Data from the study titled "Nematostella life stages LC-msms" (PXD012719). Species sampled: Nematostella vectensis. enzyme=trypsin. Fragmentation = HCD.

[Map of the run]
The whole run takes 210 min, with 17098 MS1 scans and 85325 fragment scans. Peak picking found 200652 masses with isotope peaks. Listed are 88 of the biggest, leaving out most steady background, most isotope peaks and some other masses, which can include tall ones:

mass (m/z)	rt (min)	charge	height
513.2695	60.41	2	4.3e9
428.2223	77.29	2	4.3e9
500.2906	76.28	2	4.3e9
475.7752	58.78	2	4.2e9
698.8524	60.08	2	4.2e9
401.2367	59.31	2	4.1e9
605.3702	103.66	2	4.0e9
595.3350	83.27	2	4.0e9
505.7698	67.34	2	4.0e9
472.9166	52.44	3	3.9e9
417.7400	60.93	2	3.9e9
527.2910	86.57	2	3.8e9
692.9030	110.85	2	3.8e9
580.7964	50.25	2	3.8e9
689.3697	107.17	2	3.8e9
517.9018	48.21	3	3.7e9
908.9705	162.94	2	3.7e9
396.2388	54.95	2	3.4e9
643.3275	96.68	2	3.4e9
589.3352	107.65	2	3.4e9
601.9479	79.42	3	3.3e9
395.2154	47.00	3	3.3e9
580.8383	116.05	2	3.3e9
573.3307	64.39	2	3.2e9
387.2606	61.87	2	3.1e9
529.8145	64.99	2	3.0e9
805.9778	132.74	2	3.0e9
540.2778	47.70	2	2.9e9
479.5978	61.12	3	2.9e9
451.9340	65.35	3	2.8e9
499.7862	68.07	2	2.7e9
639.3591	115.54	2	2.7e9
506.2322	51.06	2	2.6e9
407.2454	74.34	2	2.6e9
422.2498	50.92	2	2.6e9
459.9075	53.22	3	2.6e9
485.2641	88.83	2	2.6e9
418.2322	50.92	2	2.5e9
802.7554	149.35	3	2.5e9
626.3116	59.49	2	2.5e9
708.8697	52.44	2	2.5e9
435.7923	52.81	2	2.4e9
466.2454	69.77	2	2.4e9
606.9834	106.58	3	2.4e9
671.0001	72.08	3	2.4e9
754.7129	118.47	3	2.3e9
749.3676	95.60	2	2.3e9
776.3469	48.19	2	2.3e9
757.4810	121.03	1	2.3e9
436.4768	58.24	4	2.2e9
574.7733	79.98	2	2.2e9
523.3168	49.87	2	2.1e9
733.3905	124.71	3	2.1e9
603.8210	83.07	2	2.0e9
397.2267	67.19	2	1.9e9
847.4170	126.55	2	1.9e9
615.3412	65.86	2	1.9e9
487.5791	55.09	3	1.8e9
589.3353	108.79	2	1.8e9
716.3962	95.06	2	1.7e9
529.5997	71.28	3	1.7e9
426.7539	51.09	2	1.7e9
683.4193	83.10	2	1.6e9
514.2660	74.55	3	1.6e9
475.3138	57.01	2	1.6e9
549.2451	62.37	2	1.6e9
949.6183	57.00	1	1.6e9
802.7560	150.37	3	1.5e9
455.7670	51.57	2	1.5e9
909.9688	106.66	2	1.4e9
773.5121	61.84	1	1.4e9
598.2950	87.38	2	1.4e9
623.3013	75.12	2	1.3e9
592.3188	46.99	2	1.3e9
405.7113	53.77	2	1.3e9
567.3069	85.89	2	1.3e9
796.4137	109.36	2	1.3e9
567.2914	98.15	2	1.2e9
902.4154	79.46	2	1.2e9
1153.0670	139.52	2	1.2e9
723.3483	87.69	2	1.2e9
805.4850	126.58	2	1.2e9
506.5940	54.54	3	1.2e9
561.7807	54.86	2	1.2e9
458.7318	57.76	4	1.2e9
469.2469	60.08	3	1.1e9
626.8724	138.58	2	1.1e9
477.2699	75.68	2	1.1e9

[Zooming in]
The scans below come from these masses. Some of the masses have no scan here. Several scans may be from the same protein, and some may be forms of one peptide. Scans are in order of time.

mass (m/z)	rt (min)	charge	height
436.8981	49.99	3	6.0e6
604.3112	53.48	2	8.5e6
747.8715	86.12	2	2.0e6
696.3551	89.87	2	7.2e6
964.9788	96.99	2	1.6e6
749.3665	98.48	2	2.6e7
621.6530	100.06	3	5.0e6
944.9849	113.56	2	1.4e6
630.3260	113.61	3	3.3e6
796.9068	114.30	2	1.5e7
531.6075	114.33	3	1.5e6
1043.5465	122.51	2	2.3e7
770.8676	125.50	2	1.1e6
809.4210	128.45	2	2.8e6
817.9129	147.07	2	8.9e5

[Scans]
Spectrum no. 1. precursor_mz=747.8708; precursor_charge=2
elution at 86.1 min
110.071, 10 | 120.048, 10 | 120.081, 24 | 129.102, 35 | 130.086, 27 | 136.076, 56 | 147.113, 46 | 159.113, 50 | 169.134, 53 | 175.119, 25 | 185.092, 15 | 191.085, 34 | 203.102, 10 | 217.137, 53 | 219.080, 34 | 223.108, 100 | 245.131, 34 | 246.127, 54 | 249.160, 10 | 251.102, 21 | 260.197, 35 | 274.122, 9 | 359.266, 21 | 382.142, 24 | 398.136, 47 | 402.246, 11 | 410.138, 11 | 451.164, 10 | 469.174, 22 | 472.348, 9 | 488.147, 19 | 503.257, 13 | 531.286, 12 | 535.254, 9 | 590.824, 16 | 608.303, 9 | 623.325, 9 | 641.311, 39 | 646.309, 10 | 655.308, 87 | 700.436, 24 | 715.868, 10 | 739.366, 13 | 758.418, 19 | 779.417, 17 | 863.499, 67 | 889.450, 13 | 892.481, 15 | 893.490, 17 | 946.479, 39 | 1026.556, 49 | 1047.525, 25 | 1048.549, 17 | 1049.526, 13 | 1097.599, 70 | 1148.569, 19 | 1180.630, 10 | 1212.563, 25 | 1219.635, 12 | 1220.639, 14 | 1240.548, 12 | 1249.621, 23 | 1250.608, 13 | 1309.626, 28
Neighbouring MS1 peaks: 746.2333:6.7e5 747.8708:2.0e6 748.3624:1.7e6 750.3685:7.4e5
Sequences that fit:
- SYM[+15.9949]AYYNNLVLK, probability 0.99
From: Vitellogenin (NEMVEDRAFT_v1g205229, A7S177)
Peak assignments: 147.113 [y1]; 260.197 [y2]; 359.266 [y3]; 472.348 [y4]; 700.436 [y6]; 863.499 [y7]; 1026.556 [y8]; 1097.599 [y9]; 251.102 [b2]; 398.136 [b3]; 469.174 [b4]; 129.102 [y1-H2O]; 130.086 [y1-NH3]; 1180.630 [y10-CH4SO]; 451.164 [b4-H2O]; 223.108 [a2]; 715.868 [p-CH4SO++]; 382.142 [internal-YM[+15.9949]A]; 136.076 [imm. Y]

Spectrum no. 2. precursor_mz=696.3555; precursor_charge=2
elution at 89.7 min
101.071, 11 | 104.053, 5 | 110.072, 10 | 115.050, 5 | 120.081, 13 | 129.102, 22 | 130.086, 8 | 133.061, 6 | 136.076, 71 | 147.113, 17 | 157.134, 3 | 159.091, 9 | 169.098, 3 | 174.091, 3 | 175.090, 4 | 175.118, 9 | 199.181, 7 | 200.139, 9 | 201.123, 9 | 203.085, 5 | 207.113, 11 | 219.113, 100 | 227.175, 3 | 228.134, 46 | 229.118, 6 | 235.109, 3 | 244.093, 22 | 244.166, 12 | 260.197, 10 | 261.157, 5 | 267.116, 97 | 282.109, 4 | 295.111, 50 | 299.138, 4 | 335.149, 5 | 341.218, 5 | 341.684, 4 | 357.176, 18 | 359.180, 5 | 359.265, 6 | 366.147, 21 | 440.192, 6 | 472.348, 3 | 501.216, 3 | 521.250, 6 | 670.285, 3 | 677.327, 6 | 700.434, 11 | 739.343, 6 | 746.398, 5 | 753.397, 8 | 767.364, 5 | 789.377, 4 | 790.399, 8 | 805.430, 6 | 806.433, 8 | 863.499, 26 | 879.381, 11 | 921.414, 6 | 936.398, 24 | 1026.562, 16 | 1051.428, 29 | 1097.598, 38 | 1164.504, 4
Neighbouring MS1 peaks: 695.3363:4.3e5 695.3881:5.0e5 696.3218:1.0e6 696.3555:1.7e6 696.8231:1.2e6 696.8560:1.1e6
Compared with scan 1, this peptide measures about 103.03 Da lighter. Recurring here: that scan's y1, y2, y3, y4, y6, y7, y8 and y9. Moved by the same mass: scan 1's b3 to 295.111 (b2 here), b4 to 366.147 (b3 here).
Sequences that fit:
- YMAYYNNLVLK, probability 0.99
From: Vitellogenin (NEMVEDRAFT_v1g205229, A7S177)
Peak assignments: 147.113 [y1]; 260.197 [y2]; 359.265 [y3]; 472.348 [y4]; 700.434 [y6]; 863.499 [y7]; 1026.562 [y8]; 1097.598 [y9]; 295.111 [b2]; 366.147 [b3]; 129.102 [y1-H2O]; 130.086 [y1-NH3]; 267.116 [a2]; 175.090 [internal-MA-CO]; 200.139 [internal-NL-CO]; 203.085 [internal-MA]; 207.113 [internal-AY-CO]; 228.134 [internal-NL]; 235.109 [internal-AY]; 104.053 [imm. M]; 136.076 [imm. Y]

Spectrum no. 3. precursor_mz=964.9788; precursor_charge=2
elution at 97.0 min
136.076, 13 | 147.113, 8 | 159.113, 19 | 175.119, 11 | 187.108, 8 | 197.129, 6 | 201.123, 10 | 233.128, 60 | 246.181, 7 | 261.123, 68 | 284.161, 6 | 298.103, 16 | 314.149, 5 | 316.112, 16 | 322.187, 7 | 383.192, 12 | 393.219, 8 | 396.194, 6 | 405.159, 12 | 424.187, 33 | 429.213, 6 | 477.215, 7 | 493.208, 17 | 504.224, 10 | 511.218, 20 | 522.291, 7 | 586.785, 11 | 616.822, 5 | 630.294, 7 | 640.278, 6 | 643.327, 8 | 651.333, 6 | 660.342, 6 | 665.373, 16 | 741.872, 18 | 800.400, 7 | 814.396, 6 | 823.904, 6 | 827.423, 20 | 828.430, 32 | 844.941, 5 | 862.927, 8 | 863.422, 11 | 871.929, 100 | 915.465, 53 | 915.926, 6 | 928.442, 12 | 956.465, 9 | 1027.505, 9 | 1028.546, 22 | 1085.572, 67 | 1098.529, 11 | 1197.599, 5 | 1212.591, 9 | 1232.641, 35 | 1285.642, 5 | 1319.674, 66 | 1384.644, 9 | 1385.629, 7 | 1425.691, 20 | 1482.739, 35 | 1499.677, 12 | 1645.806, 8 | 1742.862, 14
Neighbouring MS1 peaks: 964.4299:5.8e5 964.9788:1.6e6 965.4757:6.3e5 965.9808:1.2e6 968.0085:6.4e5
Sequences that fit:
- SVPYYSFGLSYSK[+57.0215]AFR, probability 0.75
From: Vitellogenin (NEMVEDRAFT_v1g205229, A7S177), if the peptide is right
Peak assignments: 175.119 [y1]; 322.187 [y2]; 665.373 [y5]; 828.430 [y6]; 915.465 [y7]; 1028.546 [y8]; 1085.572 [y9]; 1232.641 [y10]; 616.822 [y10++]; 1319.674 [y11]; 660.342 [y11++]; 1482.739 [y12]; 741.872 [y12++]; 1645.806 [y13]; 1742.862 [y14]; 871.929 [y14++]; 187.108 [b2]; 284.161 [b3]; 651.333 [y11-H2O++]; 814.396 [y13-H2O++]; 862.927 [y14-H2O++]; 863.422 [y14-NH3++]; 429.213 [b4-H2O]; 159.113 [a2]; 956.465 [p-NH3++]; 197.129 [internal-VP]; 201.123 [internal-LS]; 233.128 [internal-PY-CO]; 261.123 [internal-PY]; 424.187 [internal-PYY]; 511.218 [internal-PYYS]; 136.076 [imm. Y]

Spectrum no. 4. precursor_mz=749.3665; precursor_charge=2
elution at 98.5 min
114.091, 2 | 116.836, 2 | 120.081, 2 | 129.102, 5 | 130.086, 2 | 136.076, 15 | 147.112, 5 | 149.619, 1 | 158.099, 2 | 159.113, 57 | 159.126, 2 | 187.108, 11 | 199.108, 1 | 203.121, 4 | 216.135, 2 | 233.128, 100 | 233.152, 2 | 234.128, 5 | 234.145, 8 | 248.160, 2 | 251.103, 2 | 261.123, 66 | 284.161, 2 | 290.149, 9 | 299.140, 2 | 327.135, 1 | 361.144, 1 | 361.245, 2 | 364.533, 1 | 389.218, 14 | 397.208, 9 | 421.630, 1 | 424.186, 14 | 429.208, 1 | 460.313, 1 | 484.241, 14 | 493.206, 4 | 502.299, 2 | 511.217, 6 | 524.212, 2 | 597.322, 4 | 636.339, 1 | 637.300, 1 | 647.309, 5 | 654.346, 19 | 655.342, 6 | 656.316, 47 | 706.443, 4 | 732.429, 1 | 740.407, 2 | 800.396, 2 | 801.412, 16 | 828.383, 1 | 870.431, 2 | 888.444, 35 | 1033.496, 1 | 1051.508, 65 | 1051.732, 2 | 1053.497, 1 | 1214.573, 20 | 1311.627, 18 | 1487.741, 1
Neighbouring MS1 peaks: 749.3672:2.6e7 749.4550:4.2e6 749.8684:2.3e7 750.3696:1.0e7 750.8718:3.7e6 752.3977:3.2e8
Sequences that fit:
- SVPYYSFGLSYSK, probability 0.99
From: Vitellogenin (NEMVEDRAFT_v1g205229, A7S177)
Peak assignments: 147.112 [y1]; 234.145 [y2]; 397.208 [y3]; 484.241 [y4]; 597.322 [y5]; 654.346 [y6]; 801.412 [y7]; 888.444 [y8]; 1051.508 [y9]; 1214.573 [y10]; 1311.627 [y11]; 656.316 [y11++]; 187.108 [b2]; 284.161 [b3]; 129.102 [y1-H2O]; 130.086 [y1-NH3]; 216.135 [y2-H2O]; 636.339 [y6-H2O]; 870.431 [y8-H2O]; 1033.496 [y9-H2O]; 647.309 [y11-H2O++]; 429.208 [b4-H2O]; 159.113 [a2]; 233.128 [internal-PY-CO]; 251.103 [internal-YS]; 261.123 [internal-PY]; 299.140 [internal-YY-CO]; 327.135 [internal-YY]; 424.186 [internal-PYY]; 511.217 [internal-PYYS]; 120.081 [imm. F]; 136.076 [imm. Y]

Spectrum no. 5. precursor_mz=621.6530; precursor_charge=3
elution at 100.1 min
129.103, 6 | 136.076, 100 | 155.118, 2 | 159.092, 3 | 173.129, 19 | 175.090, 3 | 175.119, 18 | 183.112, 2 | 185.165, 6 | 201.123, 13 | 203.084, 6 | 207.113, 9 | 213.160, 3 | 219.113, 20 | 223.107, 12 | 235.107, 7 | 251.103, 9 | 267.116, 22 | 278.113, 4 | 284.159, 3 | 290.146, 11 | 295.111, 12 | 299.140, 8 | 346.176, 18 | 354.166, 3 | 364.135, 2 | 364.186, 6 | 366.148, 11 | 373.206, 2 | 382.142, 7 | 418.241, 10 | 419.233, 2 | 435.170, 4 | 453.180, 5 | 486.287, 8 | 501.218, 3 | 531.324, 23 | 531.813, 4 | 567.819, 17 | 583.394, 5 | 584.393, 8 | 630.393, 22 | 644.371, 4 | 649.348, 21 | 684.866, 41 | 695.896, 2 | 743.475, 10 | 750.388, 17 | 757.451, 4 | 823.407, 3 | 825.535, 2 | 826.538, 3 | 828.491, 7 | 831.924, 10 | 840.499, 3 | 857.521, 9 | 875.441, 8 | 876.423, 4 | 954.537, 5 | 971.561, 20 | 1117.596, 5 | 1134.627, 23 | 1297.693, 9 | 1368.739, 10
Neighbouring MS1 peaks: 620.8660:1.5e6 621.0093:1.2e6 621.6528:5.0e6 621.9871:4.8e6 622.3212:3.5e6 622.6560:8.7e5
Sequences that fit:
- LSYMAYYNNLVLKDR, probability 0.99
From: Vitellogenin (NEMVEDRAFT_v1g205229, A7S177)
Peak assignments: 175.119 [y1]; 290.146 [y2]; 418.241 [y3]; 531.324 [y4]; 630.393 [y5]; 743.475 [y6]; 857.521 [y7]; 971.561 [y8]; 486.287 [y8++]; 1134.627 [y9]; 567.819 [y9++]; 1297.693 [y10]; 649.348 [y10++]; 1368.739 [y11]; 684.866 [y11++]; 750.388 [y12++]; 831.924 [y13++]; 875.441 [y14++]; 201.123 [b2]; 364.186 [b3]; 840.499 [y7-NH3]; 954.537 [y8-NH3]; 1117.596 [y9-NH3]; 823.407 [y13-NH3++]; 183.112 [b2-H2O]; 346.176 [b3-H2O]; 173.129 [a2]; 175.090 [internal-MA-CO]; 185.165 [internal-LV-CO]; 203.084 [internal-MA]; 207.113 [internal-AY-CO]; 213.160 [internal-LV]; 223.107 [internal-SY-CO]; 235.107 [internal-AY]; 251.103 [internal-SY]; 267.116 [internal-YM-CO]; 278.113 [internal-YN]; 295.111 [internal-YM]; 364.135 [internal-SYM-H2O]; 366.148 [internal-YMA]; 382.142 [internal-SYM]; 453.180 [internal-SYMA]; 136.076 [imm. Y]

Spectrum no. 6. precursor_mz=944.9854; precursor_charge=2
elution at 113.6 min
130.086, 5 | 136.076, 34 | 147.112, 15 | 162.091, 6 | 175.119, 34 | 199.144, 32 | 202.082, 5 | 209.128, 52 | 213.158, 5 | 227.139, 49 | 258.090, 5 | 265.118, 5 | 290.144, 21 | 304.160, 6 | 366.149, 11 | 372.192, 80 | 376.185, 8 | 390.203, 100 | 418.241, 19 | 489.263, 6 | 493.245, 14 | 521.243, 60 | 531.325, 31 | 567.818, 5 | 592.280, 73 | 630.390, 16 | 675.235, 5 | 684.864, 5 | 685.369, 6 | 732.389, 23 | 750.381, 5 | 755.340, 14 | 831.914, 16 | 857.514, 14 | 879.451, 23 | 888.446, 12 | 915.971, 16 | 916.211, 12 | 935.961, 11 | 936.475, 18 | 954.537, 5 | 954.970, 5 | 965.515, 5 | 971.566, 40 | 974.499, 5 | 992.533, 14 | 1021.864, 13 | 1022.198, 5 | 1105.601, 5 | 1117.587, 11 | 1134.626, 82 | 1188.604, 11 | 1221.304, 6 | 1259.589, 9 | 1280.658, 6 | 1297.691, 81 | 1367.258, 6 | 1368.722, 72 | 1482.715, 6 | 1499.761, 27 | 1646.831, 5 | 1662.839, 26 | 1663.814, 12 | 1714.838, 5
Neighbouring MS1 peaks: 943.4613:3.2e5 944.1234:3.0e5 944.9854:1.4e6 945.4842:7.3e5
Relative to scan 5, the neutral mass is about 26.02 Da heavier. Shared peaks include that scan's y8, y9, y9++, y10, y11, y11++, y12++ and y13++. Shifted by that mass: that scan's b2 to 227.139, b3 to 390.203.
Sequences that fit:
- [+26.0157]-LSYMAYYNNLVLKDR, probability 0.85
From: Vitellogenin (NEMVEDRAFT_v1g205229, A7S177)
Peak assignments: 175.119 [y1]; 290.144 [y2]; 418.241 [y3]; 531.325 [y4]; 630.390 [y5]; 857.514 [y7]; 971.566 [y8]; 1134.626 [y9]; 567.818 [y9++]; 1297.691 [y10]; 1368.722 [y11]; 684.864 [y11++]; 1499.761 [y12]; 750.381 [y12++]; 1662.839 [y13]; 831.914 [y13++]; 227.139 [b2]; 390.203 [b3]; 521.243 [b4]; 592.280 [b5]; 755.340 [b6]; 1259.589 [b10]; 1714.838 [b14]; 954.537 [y8-NH3]; 1117.587 [y9-NH3]; 1280.658 [y10-NH3]; 1482.715 [y12-NH3]; 209.128 [b2-H2O]; 372.192 [b3-H2O]; 199.144 [a2]; 493.245 [a4]; 936.475 [p-NH3++]; 213.158 [internal-LV]; 366.149 [internal-YMA]; 136.076 [imm. Y]; 685.369 [y11++ 13C]

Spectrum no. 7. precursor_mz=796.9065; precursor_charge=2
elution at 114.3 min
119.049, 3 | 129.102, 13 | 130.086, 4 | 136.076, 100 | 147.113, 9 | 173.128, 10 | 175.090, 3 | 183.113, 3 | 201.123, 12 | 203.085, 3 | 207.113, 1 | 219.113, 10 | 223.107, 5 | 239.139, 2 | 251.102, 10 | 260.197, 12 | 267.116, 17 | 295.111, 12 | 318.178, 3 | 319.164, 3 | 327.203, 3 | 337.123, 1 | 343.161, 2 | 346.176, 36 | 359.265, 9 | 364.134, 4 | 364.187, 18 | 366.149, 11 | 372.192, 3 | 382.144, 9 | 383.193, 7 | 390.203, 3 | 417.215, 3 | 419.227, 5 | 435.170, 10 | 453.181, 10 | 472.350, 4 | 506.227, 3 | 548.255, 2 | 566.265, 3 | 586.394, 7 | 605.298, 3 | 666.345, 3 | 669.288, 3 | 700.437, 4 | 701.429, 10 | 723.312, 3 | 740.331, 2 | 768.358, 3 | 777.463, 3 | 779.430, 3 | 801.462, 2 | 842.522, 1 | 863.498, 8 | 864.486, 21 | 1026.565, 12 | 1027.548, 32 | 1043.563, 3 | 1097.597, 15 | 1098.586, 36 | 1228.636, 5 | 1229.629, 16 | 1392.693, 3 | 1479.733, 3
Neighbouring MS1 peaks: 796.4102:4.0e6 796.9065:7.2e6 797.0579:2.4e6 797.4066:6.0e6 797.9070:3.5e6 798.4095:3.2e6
Against scan 2, the neutral mass is about 201.10 Da heavier. The peaks in common include scan 2's y1, y2, y3 and y4.
Sequences that fit:
- LSYMAYYN[+0.9840]NLVLK, probability 0.90
From: Vitellogenin (NEMVEDRAFT_v1g205229, A7S177)
Peak assignments: 147.113 [y1]; 260.197 [y2]; 359.265 [y3]; 472.350 [y4]; 586.394 [y5]; 701.429 [y6]; 864.486 [y7]; 1027.548 [y8]; 1098.586 [y9]; 1229.629 [y10]; 1392.693 [y11]; 1479.733 [y12]; 201.123 [b2]; 364.187 [b3]; 566.265 [b5]; 129.102 [y1-H2O]; 130.086 [y1-NH3]; 183.113 [b2-H2O]; 346.176 [b3-H2O]; 548.255 [b5-H2O]; 173.128 [a2]; 175.090 [internal-MA-CO]; 203.085 [internal-MA]; 223.107 [internal-SY-CO]; 251.102 [internal-SY]; 267.116 [internal-YM-CO]; 295.111 [internal-YM]; 327.203 [internal-NLV]; 343.161 [internal-N[+0.9840]NL]; 364.134 [internal-SYM-H2O]; 366.149 [internal-YMA]; 382.144 [internal-SYM]; 453.181 [internal-SYMA]; 506.227 [internal-YN[+0.9840]NL]; 136.076 [imm. Y]

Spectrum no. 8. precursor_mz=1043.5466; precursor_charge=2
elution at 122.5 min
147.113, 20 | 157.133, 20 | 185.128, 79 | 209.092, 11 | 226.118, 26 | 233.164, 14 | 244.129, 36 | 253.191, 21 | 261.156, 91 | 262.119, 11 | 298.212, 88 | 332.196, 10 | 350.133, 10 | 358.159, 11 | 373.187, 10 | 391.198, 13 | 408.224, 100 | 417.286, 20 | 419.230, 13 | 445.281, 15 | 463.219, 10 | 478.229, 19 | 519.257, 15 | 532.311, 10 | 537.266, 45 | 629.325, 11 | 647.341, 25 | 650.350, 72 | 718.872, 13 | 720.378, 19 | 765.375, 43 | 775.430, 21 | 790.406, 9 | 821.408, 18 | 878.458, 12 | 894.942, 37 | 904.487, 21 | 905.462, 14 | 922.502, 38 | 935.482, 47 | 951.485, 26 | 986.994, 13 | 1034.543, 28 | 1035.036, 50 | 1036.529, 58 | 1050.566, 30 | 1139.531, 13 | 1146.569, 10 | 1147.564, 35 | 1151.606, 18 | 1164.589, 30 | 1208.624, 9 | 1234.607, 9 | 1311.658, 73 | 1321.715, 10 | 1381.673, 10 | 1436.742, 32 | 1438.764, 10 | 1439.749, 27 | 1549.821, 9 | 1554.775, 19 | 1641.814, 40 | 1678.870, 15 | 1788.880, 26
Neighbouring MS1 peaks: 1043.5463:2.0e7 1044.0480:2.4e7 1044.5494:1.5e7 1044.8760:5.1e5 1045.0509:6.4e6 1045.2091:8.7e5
Sequences that fit:
- LAIFSDKFQTGLDLEFNK, probability 0.99
From: Vitellogenin (NEMVEDRAFT_v1g205229, A7S177)
Peak assignments: 147.113 [y1]; 261.156 [y2]; 408.224 [y3]; 537.266 [y4]; 650.350 [y5]; 765.375 [y6]; 878.458 [y7]; 935.482 [y8]; 1036.529 [y9]; 1164.589 [y10]; 1311.658 [y11]; 1439.749 [y12]; 720.378 [y12++]; 1554.775 [y13]; 1641.814 [y14]; 821.408 [y14++]; 1788.880 [y15]; 894.942 [y15++]; 951.485 [y16++]; 986.994 [y17++]; 185.128 [b2]; 298.212 [b3]; 445.281 [b4]; 532.311 [b5]; 647.341 [b6]; 775.430 [b7]; 922.502 [b8]; 1050.566 [b9]; 1151.606 [b10]; 1208.624 [b11]; 1321.715 [b12]; 1436.742 [b13]; 718.872 [b13++]; 1549.821 [b14]; 1678.870 [b15]; 244.129 [y2-NH3]; 391.198 [y3-NH3]; 519.257 [y4-H2O]; 1146.569 [y10-H2O]; 1147.564 [y10-NH3]; 629.325 [b6-H2O]; 904.487 [b8-H2O]; 157.133 [a2]; 417.286 [a4]; 1034.543 [p-H2O++]; 1035.036 [p-NH3++]; 262.119 [internal-FN]; 332.196 [internal-AIF]; 350.133 [internal-FSD]; 358.159 [internal-DLE]; 419.230 [internal-AIFS]; 463.219 [internal-IFSD]; 478.229 [internal-FSDK]

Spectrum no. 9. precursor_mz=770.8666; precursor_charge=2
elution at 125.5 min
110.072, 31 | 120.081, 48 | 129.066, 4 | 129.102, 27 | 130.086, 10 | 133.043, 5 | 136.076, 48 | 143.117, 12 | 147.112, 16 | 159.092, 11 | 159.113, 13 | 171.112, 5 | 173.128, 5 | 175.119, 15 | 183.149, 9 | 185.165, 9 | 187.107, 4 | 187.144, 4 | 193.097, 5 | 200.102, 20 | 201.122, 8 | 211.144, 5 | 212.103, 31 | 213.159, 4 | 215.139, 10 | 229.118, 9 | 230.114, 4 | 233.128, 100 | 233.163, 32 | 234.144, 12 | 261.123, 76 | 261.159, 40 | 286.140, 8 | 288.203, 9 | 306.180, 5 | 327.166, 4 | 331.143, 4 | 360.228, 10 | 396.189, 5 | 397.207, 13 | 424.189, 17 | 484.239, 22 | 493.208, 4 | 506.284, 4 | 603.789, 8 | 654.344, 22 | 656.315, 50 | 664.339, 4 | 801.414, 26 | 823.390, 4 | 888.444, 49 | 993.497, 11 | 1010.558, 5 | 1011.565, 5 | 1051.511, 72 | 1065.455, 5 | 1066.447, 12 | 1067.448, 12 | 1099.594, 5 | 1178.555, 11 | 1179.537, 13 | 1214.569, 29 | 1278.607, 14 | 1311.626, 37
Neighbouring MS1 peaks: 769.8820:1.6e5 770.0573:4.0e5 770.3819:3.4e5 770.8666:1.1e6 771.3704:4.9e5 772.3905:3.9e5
Compared with scan 4, this peptide measures about 43.00 Da heavier. The peaks in common include that scan's y4, y6, y7, y8, y9, y10, y11 and y11++. Moved by the same mass: that scan's b2 to 230.114, b3 to 327.166.
Sequences that fit:
- [+43.0058]-SVPYYSFGLSYSK, probability 0.85
From: Vitellogenin (NEMVEDRAFT_v1g205229, A7S177)
Peak assignments: 147.112 [y1]; 234.144 [y2]; 397.207 [y3]; 484.239 [y4]; 654.344 [y6]; 801.414 [y7]; 888.444 [y8]; 1051.511 [y9]; 1214.569 [y10]; 1311.626 [y11]; 656.315 [y11++]; 230.114 [b2]; 327.166 [b3]; 129.102 [y1-H2O]; 130.086 [y1-NH3]; 212.103 [b2-H2O]; 143.117 [internal-GL-CO]; 171.112 [internal-GL]; 173.128 [internal-LS-CO]; 201.122 [internal-LS]; 233.128 [internal-PY-CO]; 261.123 [internal-PY]; 424.189 [internal-PYY]; 120.081 [imm. F]; 136.076 [imm. Y]

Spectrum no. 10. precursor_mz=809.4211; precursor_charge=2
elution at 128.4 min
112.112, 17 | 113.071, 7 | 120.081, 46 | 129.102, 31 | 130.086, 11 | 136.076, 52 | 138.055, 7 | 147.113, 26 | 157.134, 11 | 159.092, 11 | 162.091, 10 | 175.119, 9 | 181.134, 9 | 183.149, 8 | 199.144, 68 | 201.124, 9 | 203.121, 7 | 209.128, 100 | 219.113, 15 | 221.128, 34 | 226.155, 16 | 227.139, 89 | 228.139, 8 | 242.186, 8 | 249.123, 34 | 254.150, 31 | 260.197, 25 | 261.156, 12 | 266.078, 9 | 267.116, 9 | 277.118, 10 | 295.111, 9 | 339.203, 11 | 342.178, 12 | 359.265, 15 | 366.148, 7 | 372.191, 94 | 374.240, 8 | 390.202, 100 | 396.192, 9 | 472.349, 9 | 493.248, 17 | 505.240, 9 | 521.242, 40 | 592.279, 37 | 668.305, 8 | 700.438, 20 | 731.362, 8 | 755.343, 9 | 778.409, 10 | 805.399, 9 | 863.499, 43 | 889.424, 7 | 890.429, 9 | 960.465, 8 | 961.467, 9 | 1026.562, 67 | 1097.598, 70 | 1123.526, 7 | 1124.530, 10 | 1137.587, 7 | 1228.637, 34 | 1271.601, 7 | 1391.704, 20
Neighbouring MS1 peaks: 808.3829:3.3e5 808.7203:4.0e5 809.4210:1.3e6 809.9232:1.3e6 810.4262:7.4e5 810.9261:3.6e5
Compared with scan 6, this peptide measures about 271.13 Da lighter. Shared peaks include that scan's b2, b3, b4, b5 and b6. Shifted by that mass: that scan's y3 to 147.113 (y1 here), y4 to 260.197 (y2 here), y5 to 359.265 (y3 here), y8 to 700.438 (y6 here), y9 to 863.499 (y7 here).
Sequences that fit:
- [+26.0157]-LSYMAYYNNLVLK, probability 0.90
From: Vitellogenin (NEMVEDRAFT_v1g205229, A7S177)
Peak assignments: 147.113 [y1]; 260.197 [y2]; 359.265 [y3]; 472.349 [y4]; 700.438 [y6]; 863.499 [y7]; 1026.562 [y8]; 1097.598 [y9]; 1228.637 [y10]; 1391.704 [y11]; 227.139 [b2]; 390.202 [b3]; 521.242 [b4]; 592.279 [b5]; 755.343 [b6]; 129.102 [y1-H2O]; 130.086 [y1-NH3]; 242.186 [y2-H2O]; 731.362 [y12-NH3++]; 209.128 [b2-H2O]; 372.191 [b3-H2O]; 112.112 [a1]; 199.144 [a2]; 493.248 [a4]; 267.116 [internal-YM-CO]; 295.111 [internal-YM]; 342.178 [internal-NNL]; 366.148 [internal-YMA]; 505.240 [internal-YNNL]; 136.076 [imm. Y]

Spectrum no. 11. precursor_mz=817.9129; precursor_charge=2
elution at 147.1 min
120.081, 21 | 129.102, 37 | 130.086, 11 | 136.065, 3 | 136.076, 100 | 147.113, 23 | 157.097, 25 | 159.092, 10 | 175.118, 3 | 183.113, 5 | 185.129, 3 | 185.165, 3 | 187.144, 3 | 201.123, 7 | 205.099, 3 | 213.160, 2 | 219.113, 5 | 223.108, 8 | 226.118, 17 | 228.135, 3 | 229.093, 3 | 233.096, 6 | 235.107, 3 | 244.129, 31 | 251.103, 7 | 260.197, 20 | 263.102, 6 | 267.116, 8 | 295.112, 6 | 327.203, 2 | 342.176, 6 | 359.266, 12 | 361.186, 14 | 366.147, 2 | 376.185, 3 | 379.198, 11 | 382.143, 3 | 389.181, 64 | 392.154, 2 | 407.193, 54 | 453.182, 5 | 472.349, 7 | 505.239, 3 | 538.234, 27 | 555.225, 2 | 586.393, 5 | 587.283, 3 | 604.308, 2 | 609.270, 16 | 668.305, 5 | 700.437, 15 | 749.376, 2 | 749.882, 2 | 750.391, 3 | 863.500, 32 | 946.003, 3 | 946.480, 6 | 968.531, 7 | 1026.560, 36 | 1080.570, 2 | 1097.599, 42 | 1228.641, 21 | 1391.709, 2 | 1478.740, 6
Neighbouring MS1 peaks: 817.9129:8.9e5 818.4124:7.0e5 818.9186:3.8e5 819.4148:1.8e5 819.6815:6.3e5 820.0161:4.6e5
Relative to scan 10, the neutral mass is about 16.98 Da heavier. The peaks in common include that scan's y3, y4, y6, y7, y8, y9, y10 and y11. Shifted by that mass: that scan's b2 to 244.129, b3 to 407.193, b4 to 538.234, b5 to 609.270.
Sequences that fit:
- [+43.0058]-LSYMAYYNNLVLK, probability 0.90
From: Vitellogenin (NEMVEDRAFT_v1g205229, A7S177)
Peak assignments: 147.113 [y1]; 260.197 [y2]; 359.266 [y3]; 472.349 [y4]; 586.393 [y5]; 700.437 [y6]; 863.500 [y7]; 1026.560 [y8]; 1097.599 [y9]; 1228.641 [y10]; 1391.709 [y11]; 1478.740 [y12]; 157.097 [b1]; 244.129 [b2]; 407.193 [b3]; 538.234 [b4]; 609.270 [b5]; 130.086 [y1-NH3]; 1080.570 [y9-NH3]; 226.118 [b2-H2O]; 389.181 [b3-H2O]; 129.102 [a1]; 379.198 [a3]; 185.165 [internal-LV-CO]; 213.160 [internal-LV]; 223.108 [internal-SY-CO]; 228.135 [internal-NL]; 229.093 [internal-NN]; 235.107 [internal-AY]; 251.103 [internal-SY]; 267.116 [internal-YM-CO]; 295.112 [internal-YM]; 327.203 [internal-NLV]; 342.176 [internal-NNL]; 366.147 [internal-YMA]; 382.143 [internal-SYM]; 392.154 [internal-YNN]; 453.182 [internal-SYMA]; 505.239 [internal-YNNL]; 136.076 [imm. Y]

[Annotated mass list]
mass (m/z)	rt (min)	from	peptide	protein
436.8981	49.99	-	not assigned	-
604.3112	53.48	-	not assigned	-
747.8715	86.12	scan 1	SYM[+15.9949]AYYNNLVLK	Vitellogenin (A7S177)
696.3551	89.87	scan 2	YMAYYNNLVLK	Vitellogenin (A7S177)
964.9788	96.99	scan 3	SVPYYSFGLSYSK[+57.0215]AFR (uncertain)	Vitellogenin (A7S177), if the peptide is right
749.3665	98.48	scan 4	SVPYYSFGLSYSK	Vitellogenin (A7S177)
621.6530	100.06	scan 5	LSYMAYYNNLVLKDR	Vitellogenin (A7S177)
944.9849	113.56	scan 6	[+26.0157]-LSYMAYYNNLVLKDR	Vitellogenin (A7S177)
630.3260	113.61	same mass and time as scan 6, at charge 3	[+26.0157]-LSYMAYYNNLVLKDR	Vitellogenin (A7S177)
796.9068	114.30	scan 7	LSYMAYYN[+0.9840]NLVLK	Vitellogenin (A7S177)
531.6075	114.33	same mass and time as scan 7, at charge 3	LSYMAYYN[+0.9840]NLVLK	Vitellogenin (A7S177)
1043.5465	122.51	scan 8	LAIFSDKFQTGLDLEFNK	Vitellogenin (A7S177)
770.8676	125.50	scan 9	[+43.0058]-SVPYYSFGLSYSK	Vitellogenin (A7S177)
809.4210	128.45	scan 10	[+26.0157]-LSYMAYYNNLVLK	Vitellogenin (A7S177)
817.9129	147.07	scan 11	[+43.0058]-LSYMAYYNNLVLK	Vitellogenin (A7S177)

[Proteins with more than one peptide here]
- Scans 1, 2, 4, 5, 6, 7, 8, 9, 10 and 11: 6 peptides of Vitellogenin (NEMVEDRAFT_v1g205229, A7S177). These scans cover residues 677-691, 701-713 and 717-734 of its 1488 residues. Scan 3 may belong here too.